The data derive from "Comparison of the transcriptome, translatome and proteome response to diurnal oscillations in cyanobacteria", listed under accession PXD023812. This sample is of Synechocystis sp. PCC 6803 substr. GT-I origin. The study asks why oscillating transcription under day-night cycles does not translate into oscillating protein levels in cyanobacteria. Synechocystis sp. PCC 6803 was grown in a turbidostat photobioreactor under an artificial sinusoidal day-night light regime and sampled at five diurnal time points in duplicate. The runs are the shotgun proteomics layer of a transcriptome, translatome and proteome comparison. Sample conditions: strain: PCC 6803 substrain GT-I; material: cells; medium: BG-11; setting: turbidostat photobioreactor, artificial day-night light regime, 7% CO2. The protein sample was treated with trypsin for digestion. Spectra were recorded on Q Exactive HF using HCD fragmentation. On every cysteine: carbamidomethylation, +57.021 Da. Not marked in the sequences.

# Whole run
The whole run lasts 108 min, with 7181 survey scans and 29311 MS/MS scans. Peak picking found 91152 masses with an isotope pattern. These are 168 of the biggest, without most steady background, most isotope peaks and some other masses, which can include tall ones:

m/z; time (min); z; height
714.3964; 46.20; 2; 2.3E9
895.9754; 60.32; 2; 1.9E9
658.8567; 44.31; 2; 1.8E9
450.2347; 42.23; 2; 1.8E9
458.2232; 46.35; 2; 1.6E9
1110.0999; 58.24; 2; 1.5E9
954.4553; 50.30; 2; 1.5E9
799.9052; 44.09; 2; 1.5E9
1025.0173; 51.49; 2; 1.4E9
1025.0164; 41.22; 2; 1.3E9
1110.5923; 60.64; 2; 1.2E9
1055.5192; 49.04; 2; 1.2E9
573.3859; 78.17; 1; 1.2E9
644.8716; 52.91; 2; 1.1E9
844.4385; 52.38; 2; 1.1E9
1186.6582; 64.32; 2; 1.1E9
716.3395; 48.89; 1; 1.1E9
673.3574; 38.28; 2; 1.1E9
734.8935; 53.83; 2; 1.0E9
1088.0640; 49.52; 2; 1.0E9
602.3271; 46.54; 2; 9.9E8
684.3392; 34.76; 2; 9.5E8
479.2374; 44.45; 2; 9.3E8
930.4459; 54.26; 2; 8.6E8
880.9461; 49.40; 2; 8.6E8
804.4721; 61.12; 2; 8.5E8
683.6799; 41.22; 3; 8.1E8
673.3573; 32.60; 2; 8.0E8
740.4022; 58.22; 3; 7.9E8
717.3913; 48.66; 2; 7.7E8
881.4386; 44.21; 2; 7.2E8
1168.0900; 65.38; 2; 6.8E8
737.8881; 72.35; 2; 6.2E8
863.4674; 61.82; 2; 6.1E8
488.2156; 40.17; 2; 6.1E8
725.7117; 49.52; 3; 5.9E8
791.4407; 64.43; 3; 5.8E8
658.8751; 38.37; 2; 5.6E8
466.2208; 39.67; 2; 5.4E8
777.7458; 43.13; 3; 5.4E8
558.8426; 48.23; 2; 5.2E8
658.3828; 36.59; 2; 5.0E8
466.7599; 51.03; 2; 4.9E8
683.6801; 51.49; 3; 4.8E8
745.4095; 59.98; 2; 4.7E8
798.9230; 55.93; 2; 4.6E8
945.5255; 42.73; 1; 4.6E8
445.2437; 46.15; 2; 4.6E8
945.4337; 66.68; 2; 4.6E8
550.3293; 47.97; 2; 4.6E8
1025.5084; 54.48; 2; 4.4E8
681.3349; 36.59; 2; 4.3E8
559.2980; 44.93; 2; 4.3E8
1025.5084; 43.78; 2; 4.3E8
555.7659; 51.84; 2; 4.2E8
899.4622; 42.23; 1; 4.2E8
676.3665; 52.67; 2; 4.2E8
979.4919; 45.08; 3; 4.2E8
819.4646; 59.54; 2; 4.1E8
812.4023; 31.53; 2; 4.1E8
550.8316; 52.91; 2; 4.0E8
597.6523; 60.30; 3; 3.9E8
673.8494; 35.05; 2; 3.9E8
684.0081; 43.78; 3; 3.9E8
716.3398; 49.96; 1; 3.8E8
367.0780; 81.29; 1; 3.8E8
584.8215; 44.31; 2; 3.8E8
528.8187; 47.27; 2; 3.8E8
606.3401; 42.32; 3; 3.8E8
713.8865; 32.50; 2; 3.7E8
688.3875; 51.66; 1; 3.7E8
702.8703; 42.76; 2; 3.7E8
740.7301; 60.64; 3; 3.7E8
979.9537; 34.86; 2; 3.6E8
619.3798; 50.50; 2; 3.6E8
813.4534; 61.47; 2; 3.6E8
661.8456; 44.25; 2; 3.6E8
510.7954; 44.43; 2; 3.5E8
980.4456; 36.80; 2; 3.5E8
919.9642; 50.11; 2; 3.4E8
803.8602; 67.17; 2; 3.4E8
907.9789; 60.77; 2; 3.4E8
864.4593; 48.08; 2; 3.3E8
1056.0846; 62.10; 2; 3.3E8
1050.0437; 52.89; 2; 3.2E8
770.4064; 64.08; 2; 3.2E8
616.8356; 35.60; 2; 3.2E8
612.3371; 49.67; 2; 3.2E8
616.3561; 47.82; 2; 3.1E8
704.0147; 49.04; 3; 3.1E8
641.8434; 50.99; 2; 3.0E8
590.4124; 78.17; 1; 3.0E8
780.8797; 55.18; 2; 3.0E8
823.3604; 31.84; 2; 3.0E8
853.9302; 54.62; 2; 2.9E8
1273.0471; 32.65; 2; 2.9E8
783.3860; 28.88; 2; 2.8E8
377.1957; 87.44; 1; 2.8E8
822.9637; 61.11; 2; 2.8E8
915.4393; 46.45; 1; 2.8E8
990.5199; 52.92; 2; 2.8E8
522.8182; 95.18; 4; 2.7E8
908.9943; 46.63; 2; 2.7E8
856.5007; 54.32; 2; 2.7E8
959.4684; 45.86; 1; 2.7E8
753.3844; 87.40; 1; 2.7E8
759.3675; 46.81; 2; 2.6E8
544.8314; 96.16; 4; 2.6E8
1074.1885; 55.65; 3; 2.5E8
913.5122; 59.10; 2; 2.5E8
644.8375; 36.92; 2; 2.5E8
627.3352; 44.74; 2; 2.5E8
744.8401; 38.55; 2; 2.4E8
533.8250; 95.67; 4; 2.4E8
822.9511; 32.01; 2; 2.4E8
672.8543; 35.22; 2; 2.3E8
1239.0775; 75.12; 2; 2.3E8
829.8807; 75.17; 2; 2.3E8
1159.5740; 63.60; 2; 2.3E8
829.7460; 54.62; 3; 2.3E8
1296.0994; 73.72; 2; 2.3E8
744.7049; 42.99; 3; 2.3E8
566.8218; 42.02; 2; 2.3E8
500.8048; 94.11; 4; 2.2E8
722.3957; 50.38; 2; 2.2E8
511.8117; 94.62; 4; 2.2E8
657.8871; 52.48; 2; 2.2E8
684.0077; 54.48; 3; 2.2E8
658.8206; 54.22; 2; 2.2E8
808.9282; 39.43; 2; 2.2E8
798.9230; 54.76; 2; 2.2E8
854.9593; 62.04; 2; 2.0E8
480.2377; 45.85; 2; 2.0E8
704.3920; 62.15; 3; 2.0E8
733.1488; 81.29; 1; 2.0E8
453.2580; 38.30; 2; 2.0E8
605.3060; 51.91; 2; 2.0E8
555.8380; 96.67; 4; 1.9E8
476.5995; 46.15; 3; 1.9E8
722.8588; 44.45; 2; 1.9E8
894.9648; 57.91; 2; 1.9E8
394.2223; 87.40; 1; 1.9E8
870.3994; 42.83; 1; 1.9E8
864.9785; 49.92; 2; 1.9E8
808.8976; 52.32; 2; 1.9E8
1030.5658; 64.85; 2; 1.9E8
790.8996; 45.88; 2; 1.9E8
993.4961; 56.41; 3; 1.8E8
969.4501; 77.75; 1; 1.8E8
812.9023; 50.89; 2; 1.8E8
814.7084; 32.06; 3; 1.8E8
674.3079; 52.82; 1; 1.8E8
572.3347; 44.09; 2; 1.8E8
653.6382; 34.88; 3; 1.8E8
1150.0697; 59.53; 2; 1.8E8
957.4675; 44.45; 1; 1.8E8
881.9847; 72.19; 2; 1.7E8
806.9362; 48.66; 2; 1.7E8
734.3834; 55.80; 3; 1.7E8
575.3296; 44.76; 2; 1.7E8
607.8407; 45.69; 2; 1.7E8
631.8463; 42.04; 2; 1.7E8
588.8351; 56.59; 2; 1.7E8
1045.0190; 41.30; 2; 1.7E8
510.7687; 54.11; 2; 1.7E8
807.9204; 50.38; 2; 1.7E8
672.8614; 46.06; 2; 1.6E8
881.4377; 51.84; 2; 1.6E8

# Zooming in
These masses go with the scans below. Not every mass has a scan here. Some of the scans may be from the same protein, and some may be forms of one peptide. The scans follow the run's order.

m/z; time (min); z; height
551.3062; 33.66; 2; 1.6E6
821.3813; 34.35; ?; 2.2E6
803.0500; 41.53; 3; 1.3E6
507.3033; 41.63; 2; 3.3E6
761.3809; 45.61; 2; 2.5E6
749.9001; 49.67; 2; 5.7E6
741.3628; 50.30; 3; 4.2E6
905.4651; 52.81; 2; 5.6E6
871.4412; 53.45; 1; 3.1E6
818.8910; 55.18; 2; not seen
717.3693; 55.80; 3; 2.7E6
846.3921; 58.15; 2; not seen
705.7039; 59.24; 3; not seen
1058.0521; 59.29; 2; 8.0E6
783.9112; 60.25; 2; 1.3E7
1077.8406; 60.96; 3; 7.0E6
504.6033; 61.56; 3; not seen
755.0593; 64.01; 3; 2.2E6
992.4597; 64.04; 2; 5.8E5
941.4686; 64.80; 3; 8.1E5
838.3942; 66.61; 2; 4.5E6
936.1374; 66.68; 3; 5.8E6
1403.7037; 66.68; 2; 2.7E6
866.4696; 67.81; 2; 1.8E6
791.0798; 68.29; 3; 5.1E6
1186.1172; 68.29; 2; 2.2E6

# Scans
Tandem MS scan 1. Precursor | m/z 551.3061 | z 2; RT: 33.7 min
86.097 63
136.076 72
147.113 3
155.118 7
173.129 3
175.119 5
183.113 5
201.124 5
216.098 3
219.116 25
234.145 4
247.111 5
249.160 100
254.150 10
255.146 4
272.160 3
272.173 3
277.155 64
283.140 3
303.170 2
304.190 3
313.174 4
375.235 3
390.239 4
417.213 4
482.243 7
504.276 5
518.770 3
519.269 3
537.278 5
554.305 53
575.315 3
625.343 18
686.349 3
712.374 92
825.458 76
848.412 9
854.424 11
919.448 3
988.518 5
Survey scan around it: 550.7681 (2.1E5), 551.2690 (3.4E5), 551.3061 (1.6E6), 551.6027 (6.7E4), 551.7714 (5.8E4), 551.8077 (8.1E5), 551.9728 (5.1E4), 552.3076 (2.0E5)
Putative peptide: LYISAPNAPR
Match confidence: firm, 99%
Source protein: Isoleucine--tRNA ligase (ileS, P73505)
Annotation:
| m/z | ion |
|---|---|
| 175.119 | y1 |
| 272.173 | y2 |
| 554.305 | y5 |
| 625.343 | y6 |
| 313.174 | y6(2+) |
| 712.374 | y7 |
| 825.458 | y8 |
| 988.518 | y9 |
| 277.155 | b2 |
| 390.239 | b3 |
| 255.146 | y2-NH3 |
| 537.278 | y5-NH3 |
| 249.160 | a2 |
| 173.129 | internal IS-CO |
| 183.113 | internal IS-H2O |
| 201.124 | internal IS |
| 254.150 | internal ISA-H2O |
| 272.160 | internal ISA |
| 283.140 | internal APN |
| 86.097 | Imm-L/I |
| 136.076 | Imm-Y |

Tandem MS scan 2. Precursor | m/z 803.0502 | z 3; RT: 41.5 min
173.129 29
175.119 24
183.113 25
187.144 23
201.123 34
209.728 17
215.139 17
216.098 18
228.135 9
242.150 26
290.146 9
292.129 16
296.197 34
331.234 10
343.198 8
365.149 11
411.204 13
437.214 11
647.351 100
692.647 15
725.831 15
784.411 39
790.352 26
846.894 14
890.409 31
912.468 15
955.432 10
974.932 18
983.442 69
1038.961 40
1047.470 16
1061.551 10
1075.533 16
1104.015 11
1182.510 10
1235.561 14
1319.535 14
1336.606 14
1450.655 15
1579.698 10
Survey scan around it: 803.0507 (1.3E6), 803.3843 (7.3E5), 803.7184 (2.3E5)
Putative peptide: VTLQGESLENTCYQHPLFDR
Match confidence: firm, 99%
Source protein: Isoleucine--tRNA ligase (ileS, P73505)
Annotation:
| m/z | ion |
|---|---|
| 175.119 | y1 |
| 290.146 | y2 |
| 437.214 | y3 |
| 647.351 | y5 |
| 784.411 | y6 |
| 912.468 | y7 |
| 1075.533 | y8 |
| 1235.561 | y9 |
| 1336.606 | y10 |
| 1450.655 | y11 |
| 725.831 | y11(2+) |
| 1579.698 | y12 |
| 790.352 | y12(2+) |
| 846.894 | y13(2+) |
| 890.409 | y14(2+) |
| 983.442 | y16(2+) |
| 1047.470 | y17(2+) |
| 1104.015 | y18(2+) |
| 201.123 | b2 |
| 974.932 | y16-NH3(2+) |
| 1038.961 | y17-NH3(2+) |
| 183.113 | b2-H2O |
| 296.197 | b3-H2O |
| 173.129 | a2 |
| 187.144 | internal TL-CO |
| 215.139 | internal TL |
| 216.098 | internal NT |
| 242.150 | internal LQ |
| 292.129 | internal YQ |
| 343.198 | internal TLQ |

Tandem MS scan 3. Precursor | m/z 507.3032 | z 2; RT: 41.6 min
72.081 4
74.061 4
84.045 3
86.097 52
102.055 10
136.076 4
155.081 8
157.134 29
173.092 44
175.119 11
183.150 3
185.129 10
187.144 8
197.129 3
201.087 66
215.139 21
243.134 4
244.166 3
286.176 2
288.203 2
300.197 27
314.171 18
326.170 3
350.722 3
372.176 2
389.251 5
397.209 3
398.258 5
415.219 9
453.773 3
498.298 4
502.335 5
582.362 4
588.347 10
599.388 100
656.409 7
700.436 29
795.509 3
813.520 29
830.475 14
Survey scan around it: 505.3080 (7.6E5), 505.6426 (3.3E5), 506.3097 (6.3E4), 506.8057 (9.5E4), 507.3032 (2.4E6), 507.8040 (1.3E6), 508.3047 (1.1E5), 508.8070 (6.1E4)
Putative peptide: AELTPLTLR
Match confidence: firm, 99%
Source protein: Isoleucine--tRNA ligase (ileS, P73505)
Annotation:
| m/z | ion |
|---|---|
| 175.119 | y1 |
| 288.203 | y2 |
| 389.251 | y3 |
| 502.335 | y4 |
| 599.388 | y5 |
| 300.197 | y5(2+) |
| 700.436 | y6 |
| 350.722 | y6(2+) |
| 813.520 | y7 |
| 201.087 | b2 |
| 314.171 | b3 |
| 415.219 | b4 |
| 582.362 | y5-NH3 |
| 795.509 | y7-H2O |
| 398.258 | y7-H2O(2+) |
| 397.209 | b4-H2O |
| 173.092 | a2 |
| 286.176 | a3 |
| 498.298 | precursor-H2O(2+) |
| 187.144 | internal LT-CO |
| 197.129 | internal LT-H2O |
| 215.139 | internal LT |
| 243.134 | internal EL |
| 74.061 | Imm-T |
| 84.045 | Imm-E-H2O |
| 86.097 | Imm-L/I |
| 102.055 | Imm-E |

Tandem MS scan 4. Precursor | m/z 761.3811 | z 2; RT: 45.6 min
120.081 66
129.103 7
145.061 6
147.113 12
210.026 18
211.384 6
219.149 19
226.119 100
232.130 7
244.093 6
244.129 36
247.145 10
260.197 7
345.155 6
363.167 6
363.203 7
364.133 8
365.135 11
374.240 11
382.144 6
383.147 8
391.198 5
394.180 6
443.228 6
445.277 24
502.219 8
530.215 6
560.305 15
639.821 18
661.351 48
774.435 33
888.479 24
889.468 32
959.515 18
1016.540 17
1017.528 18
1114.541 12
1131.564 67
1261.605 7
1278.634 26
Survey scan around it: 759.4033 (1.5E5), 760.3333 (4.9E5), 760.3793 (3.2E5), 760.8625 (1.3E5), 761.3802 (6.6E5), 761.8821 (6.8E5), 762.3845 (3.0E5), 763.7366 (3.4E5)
Putative peptide: GSVFN[Deamidated]GANLTDANLK
Match confidence: good, 90%
Source protein: Sll0577 protein (sll0577, P74725)
Annotation:
| m/z | ion |
|---|---|
| 147.113 | y1 |
| 260.197 | y2 |
| 374.240 | y3 |
| 445.277 | y4 |
| 560.305 | y5 |
| 661.351 | y6 |
| 774.435 | y7 |
| 888.479 | y8 |
| 959.515 | y9 |
| 1016.540 | y10 |
| 1131.564 | y11 |
| 1278.634 | y12 |
| 639.821 | y12(2+) |
| 145.061 | b2 |
| 244.129 | b3 |
| 391.198 | b4 |
| 129.103 | y1-H2O |
| 1114.541 | y11-NH3 |
| 1261.605 | y12-NH3 |
| 226.119 | b3-H2O |
| 363.203 | a4 |
| 219.149 | internal VF-CO |
| 244.093 | internal N[Deamidated]GA |
| 247.145 | internal VF |
| 120.081 | Imm-F |

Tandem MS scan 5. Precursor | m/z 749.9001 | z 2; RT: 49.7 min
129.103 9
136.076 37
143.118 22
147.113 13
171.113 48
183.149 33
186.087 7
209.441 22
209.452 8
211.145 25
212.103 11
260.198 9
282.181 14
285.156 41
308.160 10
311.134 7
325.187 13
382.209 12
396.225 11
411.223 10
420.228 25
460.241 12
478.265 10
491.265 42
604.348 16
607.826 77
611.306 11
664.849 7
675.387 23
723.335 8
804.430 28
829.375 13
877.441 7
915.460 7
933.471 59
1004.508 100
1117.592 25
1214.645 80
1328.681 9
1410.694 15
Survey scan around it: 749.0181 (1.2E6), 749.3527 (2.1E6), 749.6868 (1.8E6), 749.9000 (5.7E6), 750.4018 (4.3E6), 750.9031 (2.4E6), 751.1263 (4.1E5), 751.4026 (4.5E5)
Putative peptide: VANPLAEEAIACLK
Match confidence: firm, 99%
Source protein: Sll1308 protein (sll1308, P73591)
Annotation:
| m/z | ion |
|---|---|
| 147.113 | y1 |
| 260.198 | y2 |
| 420.228 | y3 |
| 491.265 | y4 |
| 604.348 | y5 |
| 675.387 | y6 |
| 804.430 | y7 |
| 933.471 | y8 |
| 1004.508 | y9 |
| 1117.592 | y10 |
| 1214.645 | y11 |
| 607.826 | y11(2+) |
| 1328.681 | y12 |
| 664.849 | y12(2+) |
| 171.113 | b2 |
| 285.156 | b3 |
| 382.209 | b4 |
| 129.103 | y1-H2O |
| 915.460 | y8-H2O |
| 478.265 | b5-NH3 |
| 877.441 | b9-H2O |
| 143.118 | a2 |
| 183.149 | internal PL-CO |
| 186.087 | internal AN |
| 211.145 | internal PL |
| 212.103 | internal NP |
| 282.181 | internal PLA |
| 325.187 | internal NPL |
| 396.225 | internal ANPL |
| 411.223 | internal PLAE |
| 611.306 | internal PLAEEA |

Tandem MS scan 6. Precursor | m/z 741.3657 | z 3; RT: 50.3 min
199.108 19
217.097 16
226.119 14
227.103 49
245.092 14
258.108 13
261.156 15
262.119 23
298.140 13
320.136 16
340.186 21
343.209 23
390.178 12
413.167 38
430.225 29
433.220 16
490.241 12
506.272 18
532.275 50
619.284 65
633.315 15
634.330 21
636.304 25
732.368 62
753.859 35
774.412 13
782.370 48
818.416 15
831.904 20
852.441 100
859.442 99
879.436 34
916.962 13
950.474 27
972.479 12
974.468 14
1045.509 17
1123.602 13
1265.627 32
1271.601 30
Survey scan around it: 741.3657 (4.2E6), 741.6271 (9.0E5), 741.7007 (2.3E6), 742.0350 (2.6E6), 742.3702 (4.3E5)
Putative peptide: FNQEPELVGFWDRETLNK
Match confidence: good, 90%
Source protein: Sll5034 protein (sll5034, Q6ZEU6)
Annotation:
| m/z | ion |
|---|---|
| 261.156 | y2 |
| 1265.627 | y10 |
| 633.315 | y10(2+) |
| 852.441 | y14(2+) |
| 916.962 | y15(2+) |
| 262.119 | b2 |
| 390.178 | b3 |
| 245.092 | b2-NH3 |
| 340.186 | internal PEL |

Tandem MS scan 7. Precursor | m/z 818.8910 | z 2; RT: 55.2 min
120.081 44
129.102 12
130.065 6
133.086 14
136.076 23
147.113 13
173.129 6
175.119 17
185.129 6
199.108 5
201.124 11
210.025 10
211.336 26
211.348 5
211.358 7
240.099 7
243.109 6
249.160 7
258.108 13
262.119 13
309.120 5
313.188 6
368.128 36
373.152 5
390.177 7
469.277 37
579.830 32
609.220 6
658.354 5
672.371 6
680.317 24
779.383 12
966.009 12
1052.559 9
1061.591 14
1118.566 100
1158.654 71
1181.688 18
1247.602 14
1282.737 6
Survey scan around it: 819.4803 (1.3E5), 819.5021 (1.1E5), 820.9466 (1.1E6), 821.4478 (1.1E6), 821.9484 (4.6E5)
Against scan 6, this peptide measures about 585.31 Da lighter. The peaks in common include that scan's b2 and b3. Moved by the same mass: scan 6's y10 to 680.317 (y5 here).
Putative peptide: FNQEPELVGFWDR
Match confidence: firm, 99%
Source protein: Sll5034 protein (sll5034, Q6ZEU6)
Annotation:
| m/z | ion |
|---|---|
| 175.119 | y1 |
| 680.317 | y5 |
| 779.383 | y6 |
| 1118.566 | y9 |
| 1247.602 | y10 |
| 262.119 | b2 |
| 390.177 | b3 |
| 373.152 | b3-NH3 |
| 120.081 | Imm-F |

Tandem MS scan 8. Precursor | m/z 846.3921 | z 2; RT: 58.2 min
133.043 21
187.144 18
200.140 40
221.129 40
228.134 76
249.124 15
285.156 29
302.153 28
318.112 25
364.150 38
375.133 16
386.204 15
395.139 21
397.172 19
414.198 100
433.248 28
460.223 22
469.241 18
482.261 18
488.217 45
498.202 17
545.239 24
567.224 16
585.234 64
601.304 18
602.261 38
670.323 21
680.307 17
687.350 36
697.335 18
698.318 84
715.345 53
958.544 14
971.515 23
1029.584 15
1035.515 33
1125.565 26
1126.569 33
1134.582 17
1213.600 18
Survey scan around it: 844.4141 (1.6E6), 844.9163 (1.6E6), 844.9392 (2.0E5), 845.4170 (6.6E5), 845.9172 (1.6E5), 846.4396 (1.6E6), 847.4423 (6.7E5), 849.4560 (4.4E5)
Putative peptide: SFCYVSDLVEGLM[Oxidation]R
Match confidence: tentative, 60%
Source protein: UDP-glucuronate decarboxylase (rfbB, P74036), if the peptide is right
Annotation:
| m/z | ion |
|---|---|
| 1035.515 | y9 |
| 1134.582 | y10 |
| 395.139 | b3 |
| 971.515 | y9-CH4SO |
| 133.043 | Imm-C(cam) |

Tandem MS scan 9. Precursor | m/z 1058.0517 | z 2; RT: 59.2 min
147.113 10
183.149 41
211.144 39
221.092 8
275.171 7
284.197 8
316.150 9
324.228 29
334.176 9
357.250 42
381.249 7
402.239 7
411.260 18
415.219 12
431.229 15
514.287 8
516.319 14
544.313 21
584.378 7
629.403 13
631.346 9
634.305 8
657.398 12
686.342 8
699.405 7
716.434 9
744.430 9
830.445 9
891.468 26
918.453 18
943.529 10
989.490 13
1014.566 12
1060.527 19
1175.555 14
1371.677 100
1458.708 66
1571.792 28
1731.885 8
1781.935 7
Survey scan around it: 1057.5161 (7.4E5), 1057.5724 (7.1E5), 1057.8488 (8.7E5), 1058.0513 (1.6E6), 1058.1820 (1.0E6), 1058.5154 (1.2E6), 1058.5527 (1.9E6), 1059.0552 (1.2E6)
Putative peptide: YGLPILSPVDAAGNLTEEAGK
Match confidence: firm, 99%
Source protein: Isoleucine--tRNA ligase (ileS, P73505)
Annotation:
| m/z | ion |
|---|---|
| 147.113 | y1 |
| 275.171 | y3 |
| 634.305 | y6 |
| 918.453 | y9 |
| 989.490 | y10 |
| 1060.527 | y11 |
| 1175.555 | y12 |
| 1371.677 | y14 |
| 686.342 | y14(2+) |
| 1458.708 | y15 |
| 1571.792 | y16 |
| 1781.935 | y18 |
| 891.468 | y18(2+) |
| 221.092 | b2 |
| 334.176 | b3 |
| 431.229 | b4 |
| 544.313 | b5 |
| 657.398 | b6 |
| 744.430 | b7 |
| 516.319 | a5 |
| 629.403 | a6 |
| 716.434 | a7 |
| 183.149 | internal LP-CO |
| 211.144 | internal LP |
| 324.228 | internal LPI |
| 381.249 | internal GLPI |
| 411.260 | internal PILS |

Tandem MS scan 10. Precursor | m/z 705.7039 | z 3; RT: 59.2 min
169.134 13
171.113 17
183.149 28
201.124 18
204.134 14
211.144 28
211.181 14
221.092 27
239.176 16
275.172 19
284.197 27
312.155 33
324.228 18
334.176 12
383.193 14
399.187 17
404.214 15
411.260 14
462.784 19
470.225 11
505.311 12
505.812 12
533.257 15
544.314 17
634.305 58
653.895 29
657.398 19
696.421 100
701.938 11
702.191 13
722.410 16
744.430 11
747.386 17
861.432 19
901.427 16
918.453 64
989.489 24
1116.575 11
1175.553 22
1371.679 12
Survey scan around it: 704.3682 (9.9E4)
The same neutral mass as scan 9, at another charge and at about the same time. Recurring here: scan 9's b6, b7, y3, y6, y9, y10, y12 and y14.
Putative peptide: YGLPILSPVDAAGNLTEEAGK
Match confidence: firm, 99%
Source protein: Isoleucine--tRNA ligase (ileS, P73505)
Annotation:
| m/z | ion |
|---|---|
| 204.134 | y2 |
| 275.172 | y3 |
| 404.214 | y4 |
| 533.257 | y5 |
| 634.305 | y6 |
| 747.386 | y7 |
| 861.432 | y8 |
| 918.453 | y9 |
| 989.489 | y10 |
| 1175.553 | y12 |
| 1371.679 | y14 |
| 221.092 | b2 |
| 334.176 | b3 |
| 544.314 | b5 |
| 657.398 | b6 |
| 744.430 | b7 |
| 901.427 | y9-NH3 |
| 171.113 | internal GL |
| 183.149 | internal LP-CO |
| 201.124 | internal LS |
| 211.144 | internal LP |
| 312.155 | internal PVD |
| 324.228 | internal LPI |
| 383.193 | internal PVDA |
| 399.187 | internal SPVD |
| 411.260 | internal PILS |

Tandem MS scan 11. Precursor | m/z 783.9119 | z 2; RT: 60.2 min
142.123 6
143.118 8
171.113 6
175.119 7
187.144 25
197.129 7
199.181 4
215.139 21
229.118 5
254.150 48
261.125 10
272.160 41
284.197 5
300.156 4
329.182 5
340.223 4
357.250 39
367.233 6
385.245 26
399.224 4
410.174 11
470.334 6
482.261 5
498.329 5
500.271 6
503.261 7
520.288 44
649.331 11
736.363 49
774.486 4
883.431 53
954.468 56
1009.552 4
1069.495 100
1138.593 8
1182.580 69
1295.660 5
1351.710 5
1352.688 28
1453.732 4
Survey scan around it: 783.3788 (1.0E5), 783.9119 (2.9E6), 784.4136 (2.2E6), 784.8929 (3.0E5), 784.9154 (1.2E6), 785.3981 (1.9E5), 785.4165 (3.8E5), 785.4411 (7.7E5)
Putative peptide: unidentified

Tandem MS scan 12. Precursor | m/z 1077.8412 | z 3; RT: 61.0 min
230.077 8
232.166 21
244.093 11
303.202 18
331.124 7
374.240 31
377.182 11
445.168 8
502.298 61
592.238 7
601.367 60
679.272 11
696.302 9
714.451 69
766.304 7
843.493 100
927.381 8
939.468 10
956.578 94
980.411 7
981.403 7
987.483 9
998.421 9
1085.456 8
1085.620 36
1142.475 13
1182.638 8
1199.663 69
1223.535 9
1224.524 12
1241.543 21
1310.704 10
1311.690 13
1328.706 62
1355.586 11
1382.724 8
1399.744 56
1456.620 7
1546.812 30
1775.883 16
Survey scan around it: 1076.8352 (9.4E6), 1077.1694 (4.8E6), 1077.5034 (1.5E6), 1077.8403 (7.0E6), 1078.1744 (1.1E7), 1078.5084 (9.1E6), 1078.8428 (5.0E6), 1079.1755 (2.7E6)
Putative peptide: no reliable match

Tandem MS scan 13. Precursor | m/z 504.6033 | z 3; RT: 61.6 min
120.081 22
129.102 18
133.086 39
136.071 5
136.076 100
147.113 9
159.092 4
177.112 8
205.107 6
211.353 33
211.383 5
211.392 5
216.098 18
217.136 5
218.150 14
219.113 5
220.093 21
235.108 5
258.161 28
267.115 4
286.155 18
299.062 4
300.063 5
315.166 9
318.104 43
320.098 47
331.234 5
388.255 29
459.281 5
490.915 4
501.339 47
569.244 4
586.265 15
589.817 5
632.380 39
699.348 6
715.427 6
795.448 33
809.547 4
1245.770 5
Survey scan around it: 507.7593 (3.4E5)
Putative peptide: TNVMGTLYMLGLAK
Match confidence: firm, 99%
Source protein: UDP-glucuronate decarboxylase (rfbB, P74036)
Annotation:
| m/z | ion |
|---|---|
| 147.113 | y1 |
| 218.150 | y2 |
| 331.234 | y3 |
| 388.255 | y4 |
| 501.339 | y5 |
| 632.380 | y6 |
| 795.448 | y7 |
| 216.098 | b2 |
| 315.166 | b3 |
| 129.102 | y1-H2O |
| 586.265 | b6-H2O |
| 699.348 | b7-H2O |
| 136.076 | Imm-Y |

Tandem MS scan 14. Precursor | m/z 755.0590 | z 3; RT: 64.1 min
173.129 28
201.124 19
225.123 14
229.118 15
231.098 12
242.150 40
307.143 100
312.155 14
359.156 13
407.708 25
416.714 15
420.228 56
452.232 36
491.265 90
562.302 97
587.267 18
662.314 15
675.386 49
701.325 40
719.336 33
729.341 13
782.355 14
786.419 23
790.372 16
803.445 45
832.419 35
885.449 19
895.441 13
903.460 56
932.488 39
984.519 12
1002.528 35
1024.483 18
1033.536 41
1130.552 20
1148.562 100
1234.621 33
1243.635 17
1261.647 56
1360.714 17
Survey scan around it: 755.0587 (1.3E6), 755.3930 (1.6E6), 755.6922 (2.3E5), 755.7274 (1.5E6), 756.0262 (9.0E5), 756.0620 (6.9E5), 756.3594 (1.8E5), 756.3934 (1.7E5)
Putative peptide: IQGADFSLAVLDTEQIAALCK
Match confidence: firm, 99%
Source protein: Sll0577 protein (sll0577, P74725)
Annotation:
| m/z | ion |
|---|---|
| 307.143 | y2 |
| 420.228 | y3 |
| 491.265 | y4 |
| 562.302 | y5 |
| 675.386 | y6 |
| 803.445 | y7 |
| 932.488 | y8 |
| 1033.536 | y9 |
| 1148.562 | y10 |
| 1261.647 | y11 |
| 1360.714 | y12 |
| 242.150 | b2 |
| 719.336 | b7 |
| 832.419 | b8 |
| 903.460 | b9 |
| 1002.528 | b10 |
| 786.419 | y7-NH3 |
| 1130.552 | y10-H2O |
| 1243.635 | y11-H2O |
| 225.123 | b2-NH3 |
| 701.325 | b7-H2O |
| 885.449 | b9-H2O |
| 984.519 | b10-H2O |
| 173.129 | internal SL-CO |
| 201.124 | internal SL |
| 229.118 | internal LD |
| 231.098 | internal TE |
| 359.156 | internal TEQ |

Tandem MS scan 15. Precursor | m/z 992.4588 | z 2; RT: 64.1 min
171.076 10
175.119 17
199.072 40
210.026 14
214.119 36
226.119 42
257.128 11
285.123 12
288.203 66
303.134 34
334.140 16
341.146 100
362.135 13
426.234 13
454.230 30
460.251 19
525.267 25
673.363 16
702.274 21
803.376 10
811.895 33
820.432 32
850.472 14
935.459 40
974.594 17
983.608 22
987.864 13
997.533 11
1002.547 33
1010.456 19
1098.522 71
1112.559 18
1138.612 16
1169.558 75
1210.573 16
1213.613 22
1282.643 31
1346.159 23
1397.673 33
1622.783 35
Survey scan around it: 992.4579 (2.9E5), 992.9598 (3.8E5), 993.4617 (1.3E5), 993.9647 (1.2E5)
Putative peptide: [Delta:H(2)C(2)]-DGYPQDLAYDFNVGDLR
Match confidence: good, 85%
Source protein: Sll5034 protein (sll5034, Q6ZEU6)
Annotation:
| m/z | ion |
|---|---|
| 175.119 | y1 |
| 288.203 | y2 |
| 460.251 | y4 |
| 673.363 | y6 |
| 820.432 | y7 |
| 935.459 | y8 |
| 1098.522 | y9 |
| 1169.558 | y10 |
| 1282.643 | y11 |
| 1397.673 | y12 |
| 1622.783 | y14 |
| 811.895 | y14(2+) |
| 199.072 | b2 |
| 362.135 | b3 |
| 702.274 | b6 |
| 803.376 | y14-NH3(2+) |
| 171.076 | a2 |
| 334.140 | a3 |
| 214.119 | internal NV |
| 226.119 | internal PQ |
| 341.146 | internal PQD |
| 454.230 | internal PQDL |
| 525.267 | internal PQDLA |

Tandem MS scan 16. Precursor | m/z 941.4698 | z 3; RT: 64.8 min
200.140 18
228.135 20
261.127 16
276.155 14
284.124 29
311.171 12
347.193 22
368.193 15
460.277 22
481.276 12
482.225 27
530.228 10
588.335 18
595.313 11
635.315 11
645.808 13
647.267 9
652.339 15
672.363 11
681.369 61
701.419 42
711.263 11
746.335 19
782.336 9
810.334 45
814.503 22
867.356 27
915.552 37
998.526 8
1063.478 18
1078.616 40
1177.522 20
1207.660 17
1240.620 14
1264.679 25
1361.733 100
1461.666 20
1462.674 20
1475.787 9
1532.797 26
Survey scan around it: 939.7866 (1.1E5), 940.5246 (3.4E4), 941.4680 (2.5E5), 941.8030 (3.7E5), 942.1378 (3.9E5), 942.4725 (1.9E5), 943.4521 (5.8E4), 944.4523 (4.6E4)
Putative peptide: LM[Oxidation]N[Deamidated]GDYVGPVNLGNPGEYTILQLAEK
Match confidence: good, 95%
Source protein: UDP-glucuronate decarboxylase (rfbB, P74036)
Annotation:
| m/z | ion |
|---|---|
| 276.155 | y2 |
| 347.193 | y3 |
| 460.277 | y4 |
| 588.335 | y5 |
| 701.419 | y6 |
| 814.503 | y7 |
| 915.552 | y8 |
| 1078.616 | y9 |
| 1207.660 | y10 |
| 1264.679 | y11 |
| 1361.733 | y12 |
| 681.369 | y12(2+) |
| 1475.787 | y13 |
| 1532.797 | y14 |
| 261.127 | b2 |
| 711.263 | b6 |
| 810.334 | b7 |
| 867.356 | b8 |
| 1063.478 | b10 |
| 1177.522 | b11 |
| 1461.666 | b14 |
| 672.363 | y12-H2O(2+) |
| 998.526 | y19-NH3(2+) |
| 647.267 | b6-CH4SO |
| 746.335 | b7-CH4SO |
| 782.336 | a7 |
| 200.140 | internal NL-CO |
| 228.135 | internal NL |
| 284.124 | internal PGE |
| 311.171 | internal PVN |
| 368.193 | internal GPVN |
| 481.276 | internal PVNLG |
| 1462.674 | b14 isotope |

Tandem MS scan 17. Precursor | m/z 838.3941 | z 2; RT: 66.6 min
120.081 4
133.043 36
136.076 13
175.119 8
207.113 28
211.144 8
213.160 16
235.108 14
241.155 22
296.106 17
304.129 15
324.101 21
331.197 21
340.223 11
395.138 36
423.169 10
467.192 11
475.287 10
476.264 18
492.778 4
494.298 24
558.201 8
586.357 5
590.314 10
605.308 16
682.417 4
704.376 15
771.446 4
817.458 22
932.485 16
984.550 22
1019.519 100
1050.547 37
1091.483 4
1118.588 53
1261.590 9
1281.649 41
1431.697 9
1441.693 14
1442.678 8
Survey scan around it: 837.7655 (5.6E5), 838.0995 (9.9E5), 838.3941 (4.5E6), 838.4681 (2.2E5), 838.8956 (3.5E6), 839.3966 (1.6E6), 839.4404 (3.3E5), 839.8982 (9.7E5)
Putative peptide: SFCYVSDLVEGLMR
Match confidence: firm, 99%
Source protein: UDP-glucuronate decarboxylase (rfbB, P74036)
Annotation:
| m/z | ion |
|---|---|
| 175.119 | y1 |
| 476.264 | y4 |
| 605.308 | y5 |
| 704.376 | y6 |
| 817.458 | y7 |
| 932.485 | y8 |
| 1019.519 | y9 |
| 1118.588 | y10 |
| 1281.649 | y11 |
| 1441.693 | y12 |
| 235.108 | b2 |
| 395.138 | b3 |
| 558.201 | b4 |
| 207.113 | a2 |
| 213.160 | internal LV |
| 296.106 | internal CY-CO |
| 324.101 | internal CY |
| 423.169 | internal CYV |
| 120.081 | Imm-F |
| 133.043 | Imm-C(cam) |
| 136.076 | Imm-Y |

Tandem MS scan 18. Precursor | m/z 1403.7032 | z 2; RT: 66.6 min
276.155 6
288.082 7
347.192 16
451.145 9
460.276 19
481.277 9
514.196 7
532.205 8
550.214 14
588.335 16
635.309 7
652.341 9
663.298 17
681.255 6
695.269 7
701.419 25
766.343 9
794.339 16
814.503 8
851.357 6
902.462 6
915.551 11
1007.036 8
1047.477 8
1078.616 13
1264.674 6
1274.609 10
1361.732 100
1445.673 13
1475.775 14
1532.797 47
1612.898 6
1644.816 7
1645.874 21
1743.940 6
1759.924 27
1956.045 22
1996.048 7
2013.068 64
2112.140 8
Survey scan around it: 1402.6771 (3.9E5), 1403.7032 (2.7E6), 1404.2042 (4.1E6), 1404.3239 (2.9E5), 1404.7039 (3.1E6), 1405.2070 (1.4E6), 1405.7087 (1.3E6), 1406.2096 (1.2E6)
Relative to scan 16, this peptide measures about 16.00 Da lighter. Shared peaks include that scan's y6, y7, y8, y9, y11, y12, y13 and y14. Moved by the same mass: that scan's b6 to 695.269, b7 to 794.339, b8 to 851.357, b10 to 1047.477, b14 to 1445.673.
Putative peptide: LMN[Deamidated]GDYVGPVNLGNPGEYTILQLAEK
Match confidence: good, 90%
Source protein: UDP-glucuronate decarboxylase (rfbB, P74036)
Annotation:
| m/z | ion |
|---|---|
| 276.155 | y2 |
| 347.192 | y3 |
| 460.276 | y4 |
| 588.335 | y5 |
| 701.419 | y6 |
| 814.503 | y7 |
| 915.551 | y8 |
| 1078.616 | y9 |
| 1264.674 | y11 |
| 1361.732 | y12 |
| 1475.775 | y13 |
| 1532.797 | y14 |
| 1645.874 | y15 |
| 1759.924 | y16 |
| 1956.045 | y18 |
| 2013.068 | y19 |
| 1007.036 | y19(2+) |
| 2112.140 | y20 |
| 532.205 | b5 |
| 695.269 | b6 |
| 794.339 | b7 |
| 851.357 | b8 |
| 1047.477 | b10 |
| 1274.609 | b12 |
| 1445.673 | b14 |
| 1996.048 | y19-NH3 |
| 514.196 | b5-H2O |
| 766.343 | a7 |
| 288.082 | internal N[Deamidated]GD |
| 451.145 | internal N[Deamidated]GDY |
| 481.277 | internal PVNLG |

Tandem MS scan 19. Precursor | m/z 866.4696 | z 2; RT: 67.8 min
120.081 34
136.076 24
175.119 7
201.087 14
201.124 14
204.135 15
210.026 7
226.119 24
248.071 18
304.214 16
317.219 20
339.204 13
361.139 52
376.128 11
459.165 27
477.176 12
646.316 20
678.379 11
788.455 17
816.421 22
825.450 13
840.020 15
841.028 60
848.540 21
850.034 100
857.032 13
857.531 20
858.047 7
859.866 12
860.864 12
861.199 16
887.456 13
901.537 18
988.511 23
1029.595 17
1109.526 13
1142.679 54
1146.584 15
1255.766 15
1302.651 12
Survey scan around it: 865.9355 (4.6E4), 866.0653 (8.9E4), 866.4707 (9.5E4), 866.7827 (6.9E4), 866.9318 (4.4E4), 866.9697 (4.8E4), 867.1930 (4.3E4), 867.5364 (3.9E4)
Putative peptide: SCQTILQLALENLTK
Match confidence: firm, 99%
Source protein: Isoleucine--tRNA ligase (ileS, P73505)
Annotation:
| m/z | ion |
|---|---|
| 788.455 | y7 |
| 901.537 | y8 |
| 1029.595 | y9 |
| 1142.679 | y10 |
| 1255.766 | y11 |
| 248.071 | b2 |
| 376.128 | b3 |
| 477.176 | b4 |
| 459.165 | b4-H2O |

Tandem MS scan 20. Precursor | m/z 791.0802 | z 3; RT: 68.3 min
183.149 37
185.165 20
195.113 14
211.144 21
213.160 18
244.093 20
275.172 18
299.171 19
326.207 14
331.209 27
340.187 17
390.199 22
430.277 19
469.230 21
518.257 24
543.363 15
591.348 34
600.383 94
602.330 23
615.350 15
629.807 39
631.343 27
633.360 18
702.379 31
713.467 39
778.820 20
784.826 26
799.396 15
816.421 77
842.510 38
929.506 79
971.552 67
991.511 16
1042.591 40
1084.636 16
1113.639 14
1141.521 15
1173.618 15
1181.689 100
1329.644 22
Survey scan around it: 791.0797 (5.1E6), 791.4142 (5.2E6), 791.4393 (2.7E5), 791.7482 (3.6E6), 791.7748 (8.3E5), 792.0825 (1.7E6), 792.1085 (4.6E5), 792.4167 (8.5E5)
Putative peptide: FAGLNVLNDANEAIINALQDQK
Match confidence: good, 90%
Source protein: Isoleucine--tRNA ligase (ileS, P73505)
Annotation:
| m/z | ion |
|---|---|
| 275.172 | y2 |
| 390.199 | y3 |
| 518.257 | y4 |
| 631.343 | y5 |
| 702.379 | y6 |
| 816.421 | y7 |
| 929.506 | y8 |
| 1042.591 | y9 |
| 602.330 | b6 |
| 1329.644 | b13 |
| 799.396 | y7-NH3 |
| 299.171 | internal INA |
Likely also present: LVTYGVVSGDVTPIEEIGLVGVR (3+), giving b2 213.160, y3 331.209, y4 430.277, y5 543.363, y6 600.383, b6 633.360, y7 713.467, y8 842.510, y9 971.552, b10 991.511, y10 1084.636, y11 1181.689

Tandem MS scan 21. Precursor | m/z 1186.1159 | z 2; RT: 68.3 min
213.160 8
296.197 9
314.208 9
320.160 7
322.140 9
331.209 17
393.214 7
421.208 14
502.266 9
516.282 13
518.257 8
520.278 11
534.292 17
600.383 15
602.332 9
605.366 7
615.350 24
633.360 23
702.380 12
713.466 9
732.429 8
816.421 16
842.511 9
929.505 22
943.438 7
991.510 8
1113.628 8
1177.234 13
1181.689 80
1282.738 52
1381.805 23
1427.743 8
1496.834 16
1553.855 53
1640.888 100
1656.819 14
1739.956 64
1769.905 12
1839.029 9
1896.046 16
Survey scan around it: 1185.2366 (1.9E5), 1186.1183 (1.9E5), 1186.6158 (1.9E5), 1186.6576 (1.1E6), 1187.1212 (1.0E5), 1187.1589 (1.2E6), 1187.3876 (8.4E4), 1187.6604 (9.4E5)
Same neutral mass as scan 20, in a different charge state and at about the same time. Shared peaks include scan 20's b6, y4, y6, y7 and y8.
Putative peptide: FAGLNVLNDANEAIINALQDQK
Match confidence: good, 90%
Source protein: Isoleucine--tRNA ligase (ileS, P73505)
Annotation:
| m/z | ion |
|---|---|
| 518.257 | y4 |
| 702.380 | y6 |
| 816.421 | y7 |
| 929.505 | y8 |
| 1113.628 | y10 |
| 1427.743 | y13 |
| 1656.819 | y15 |
| 1769.905 | y16 |
| 602.332 | b6 |
Likely also present: LVTYGVVSGDVTPIEEIGLVGVR (2+), giving b2 213.160, b3 314.208, y3 331.209, b5 534.292, y6 600.383, b6 633.360, y7 713.466, b7 732.429, y8 842.511, b10 991.510, y11 1181.689, y12 1282.738, y13 1381.805, y14 1496.834, y15 1553.855, y16 1640.888, y17 1739.956, y18 1839.029, y19 1896.046

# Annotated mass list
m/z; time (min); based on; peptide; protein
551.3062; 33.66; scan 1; LYISAPNAPR; ileS
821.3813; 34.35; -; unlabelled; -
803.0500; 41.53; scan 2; VTLQGESLENTCYQHPLFDR; ileS
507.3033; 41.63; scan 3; AELTPLTLR; ileS
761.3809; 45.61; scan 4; GSVFN[Deamidated]GANLTDANLK; Sll0577 protein (P74725)
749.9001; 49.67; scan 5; VANPLAEEAIACLK; Sll1308 protein (P73591)
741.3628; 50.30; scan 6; FNQEPELVGFWDRETLNK; Sll5034 protein (Q6ZEU6)
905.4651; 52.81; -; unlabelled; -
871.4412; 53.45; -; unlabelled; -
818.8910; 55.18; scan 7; FNQEPELVGFWDR; Sll5034 protein (Q6ZEU6)
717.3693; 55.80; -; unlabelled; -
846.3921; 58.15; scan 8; SFCYVSDLVEGLM[Oxidation]R (uncertain); rfbB, if the peptide is right
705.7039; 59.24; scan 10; YGLPILSPVDAAGNLTEEAGK; ileS
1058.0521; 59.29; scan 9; YGLPILSPVDAAGNLTEEAGK; ileS
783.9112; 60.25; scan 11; unlabelled; -
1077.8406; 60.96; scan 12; unlabelled; -
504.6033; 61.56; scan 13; TNVMGTLYMLGLAK; rfbB
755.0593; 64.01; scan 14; IQGADFSLAVLDTEQIAALCK; Sll0577 protein (P74725)
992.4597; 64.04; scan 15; [Delta:H(2)C(2)]-DGYPQDLAYDFNVGDLR; Sll5034 protein (Q6ZEU6)
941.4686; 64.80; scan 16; LM[Oxidation]N[Deamidated]GDYVGPVNLGNPGEYTILQLAEK; rfbB
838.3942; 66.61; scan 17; SFCYVSDLVEGLMR; rfbB
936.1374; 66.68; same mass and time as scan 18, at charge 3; LMN[Deamidated]GDYVGPVNLGNPGEYTILQLAEK; rfbB
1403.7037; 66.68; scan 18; LMN[Deamidated]GDYVGPVNLGNPGEYTILQLAEK; rfbB
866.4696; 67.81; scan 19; SCQTILQLALENLTK; ileS
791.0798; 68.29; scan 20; FAGLNVLNDANEAIINALQDQK; ileS
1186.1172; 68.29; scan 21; FAGLNVLNDANEAIINALQDQK; ileS

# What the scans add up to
- Scans 1, 2, 3, 9, 10, 19, 20 and 21: 6 peptides of Isoleucine--tRNA ligase (ileS, P73505). These scans cover residues 118-126, 301-320, 357-399, 753-762 and 765-779 of its 988 residues.
- Scans 4 and 14: 2 peptides of Sll0577 protein (sll0577, P74725). These scans cover residues 76-90 and 129-149 of its 169 residues.
- Scans 6, 7 and 15: 3 peptides of Sll5034 protein (sll5034, Q6ZEU6). These scans cover residues 122-139 and 171-187 of its 207 residues.
- Scans 13, 16, 17 and 18: 3 peptides of UDP-glucuronate decarboxylase (rfbB, P74036). These scans cover residues 109-122 and 229-268 of its 328 residues. Scan 8 may belong here too.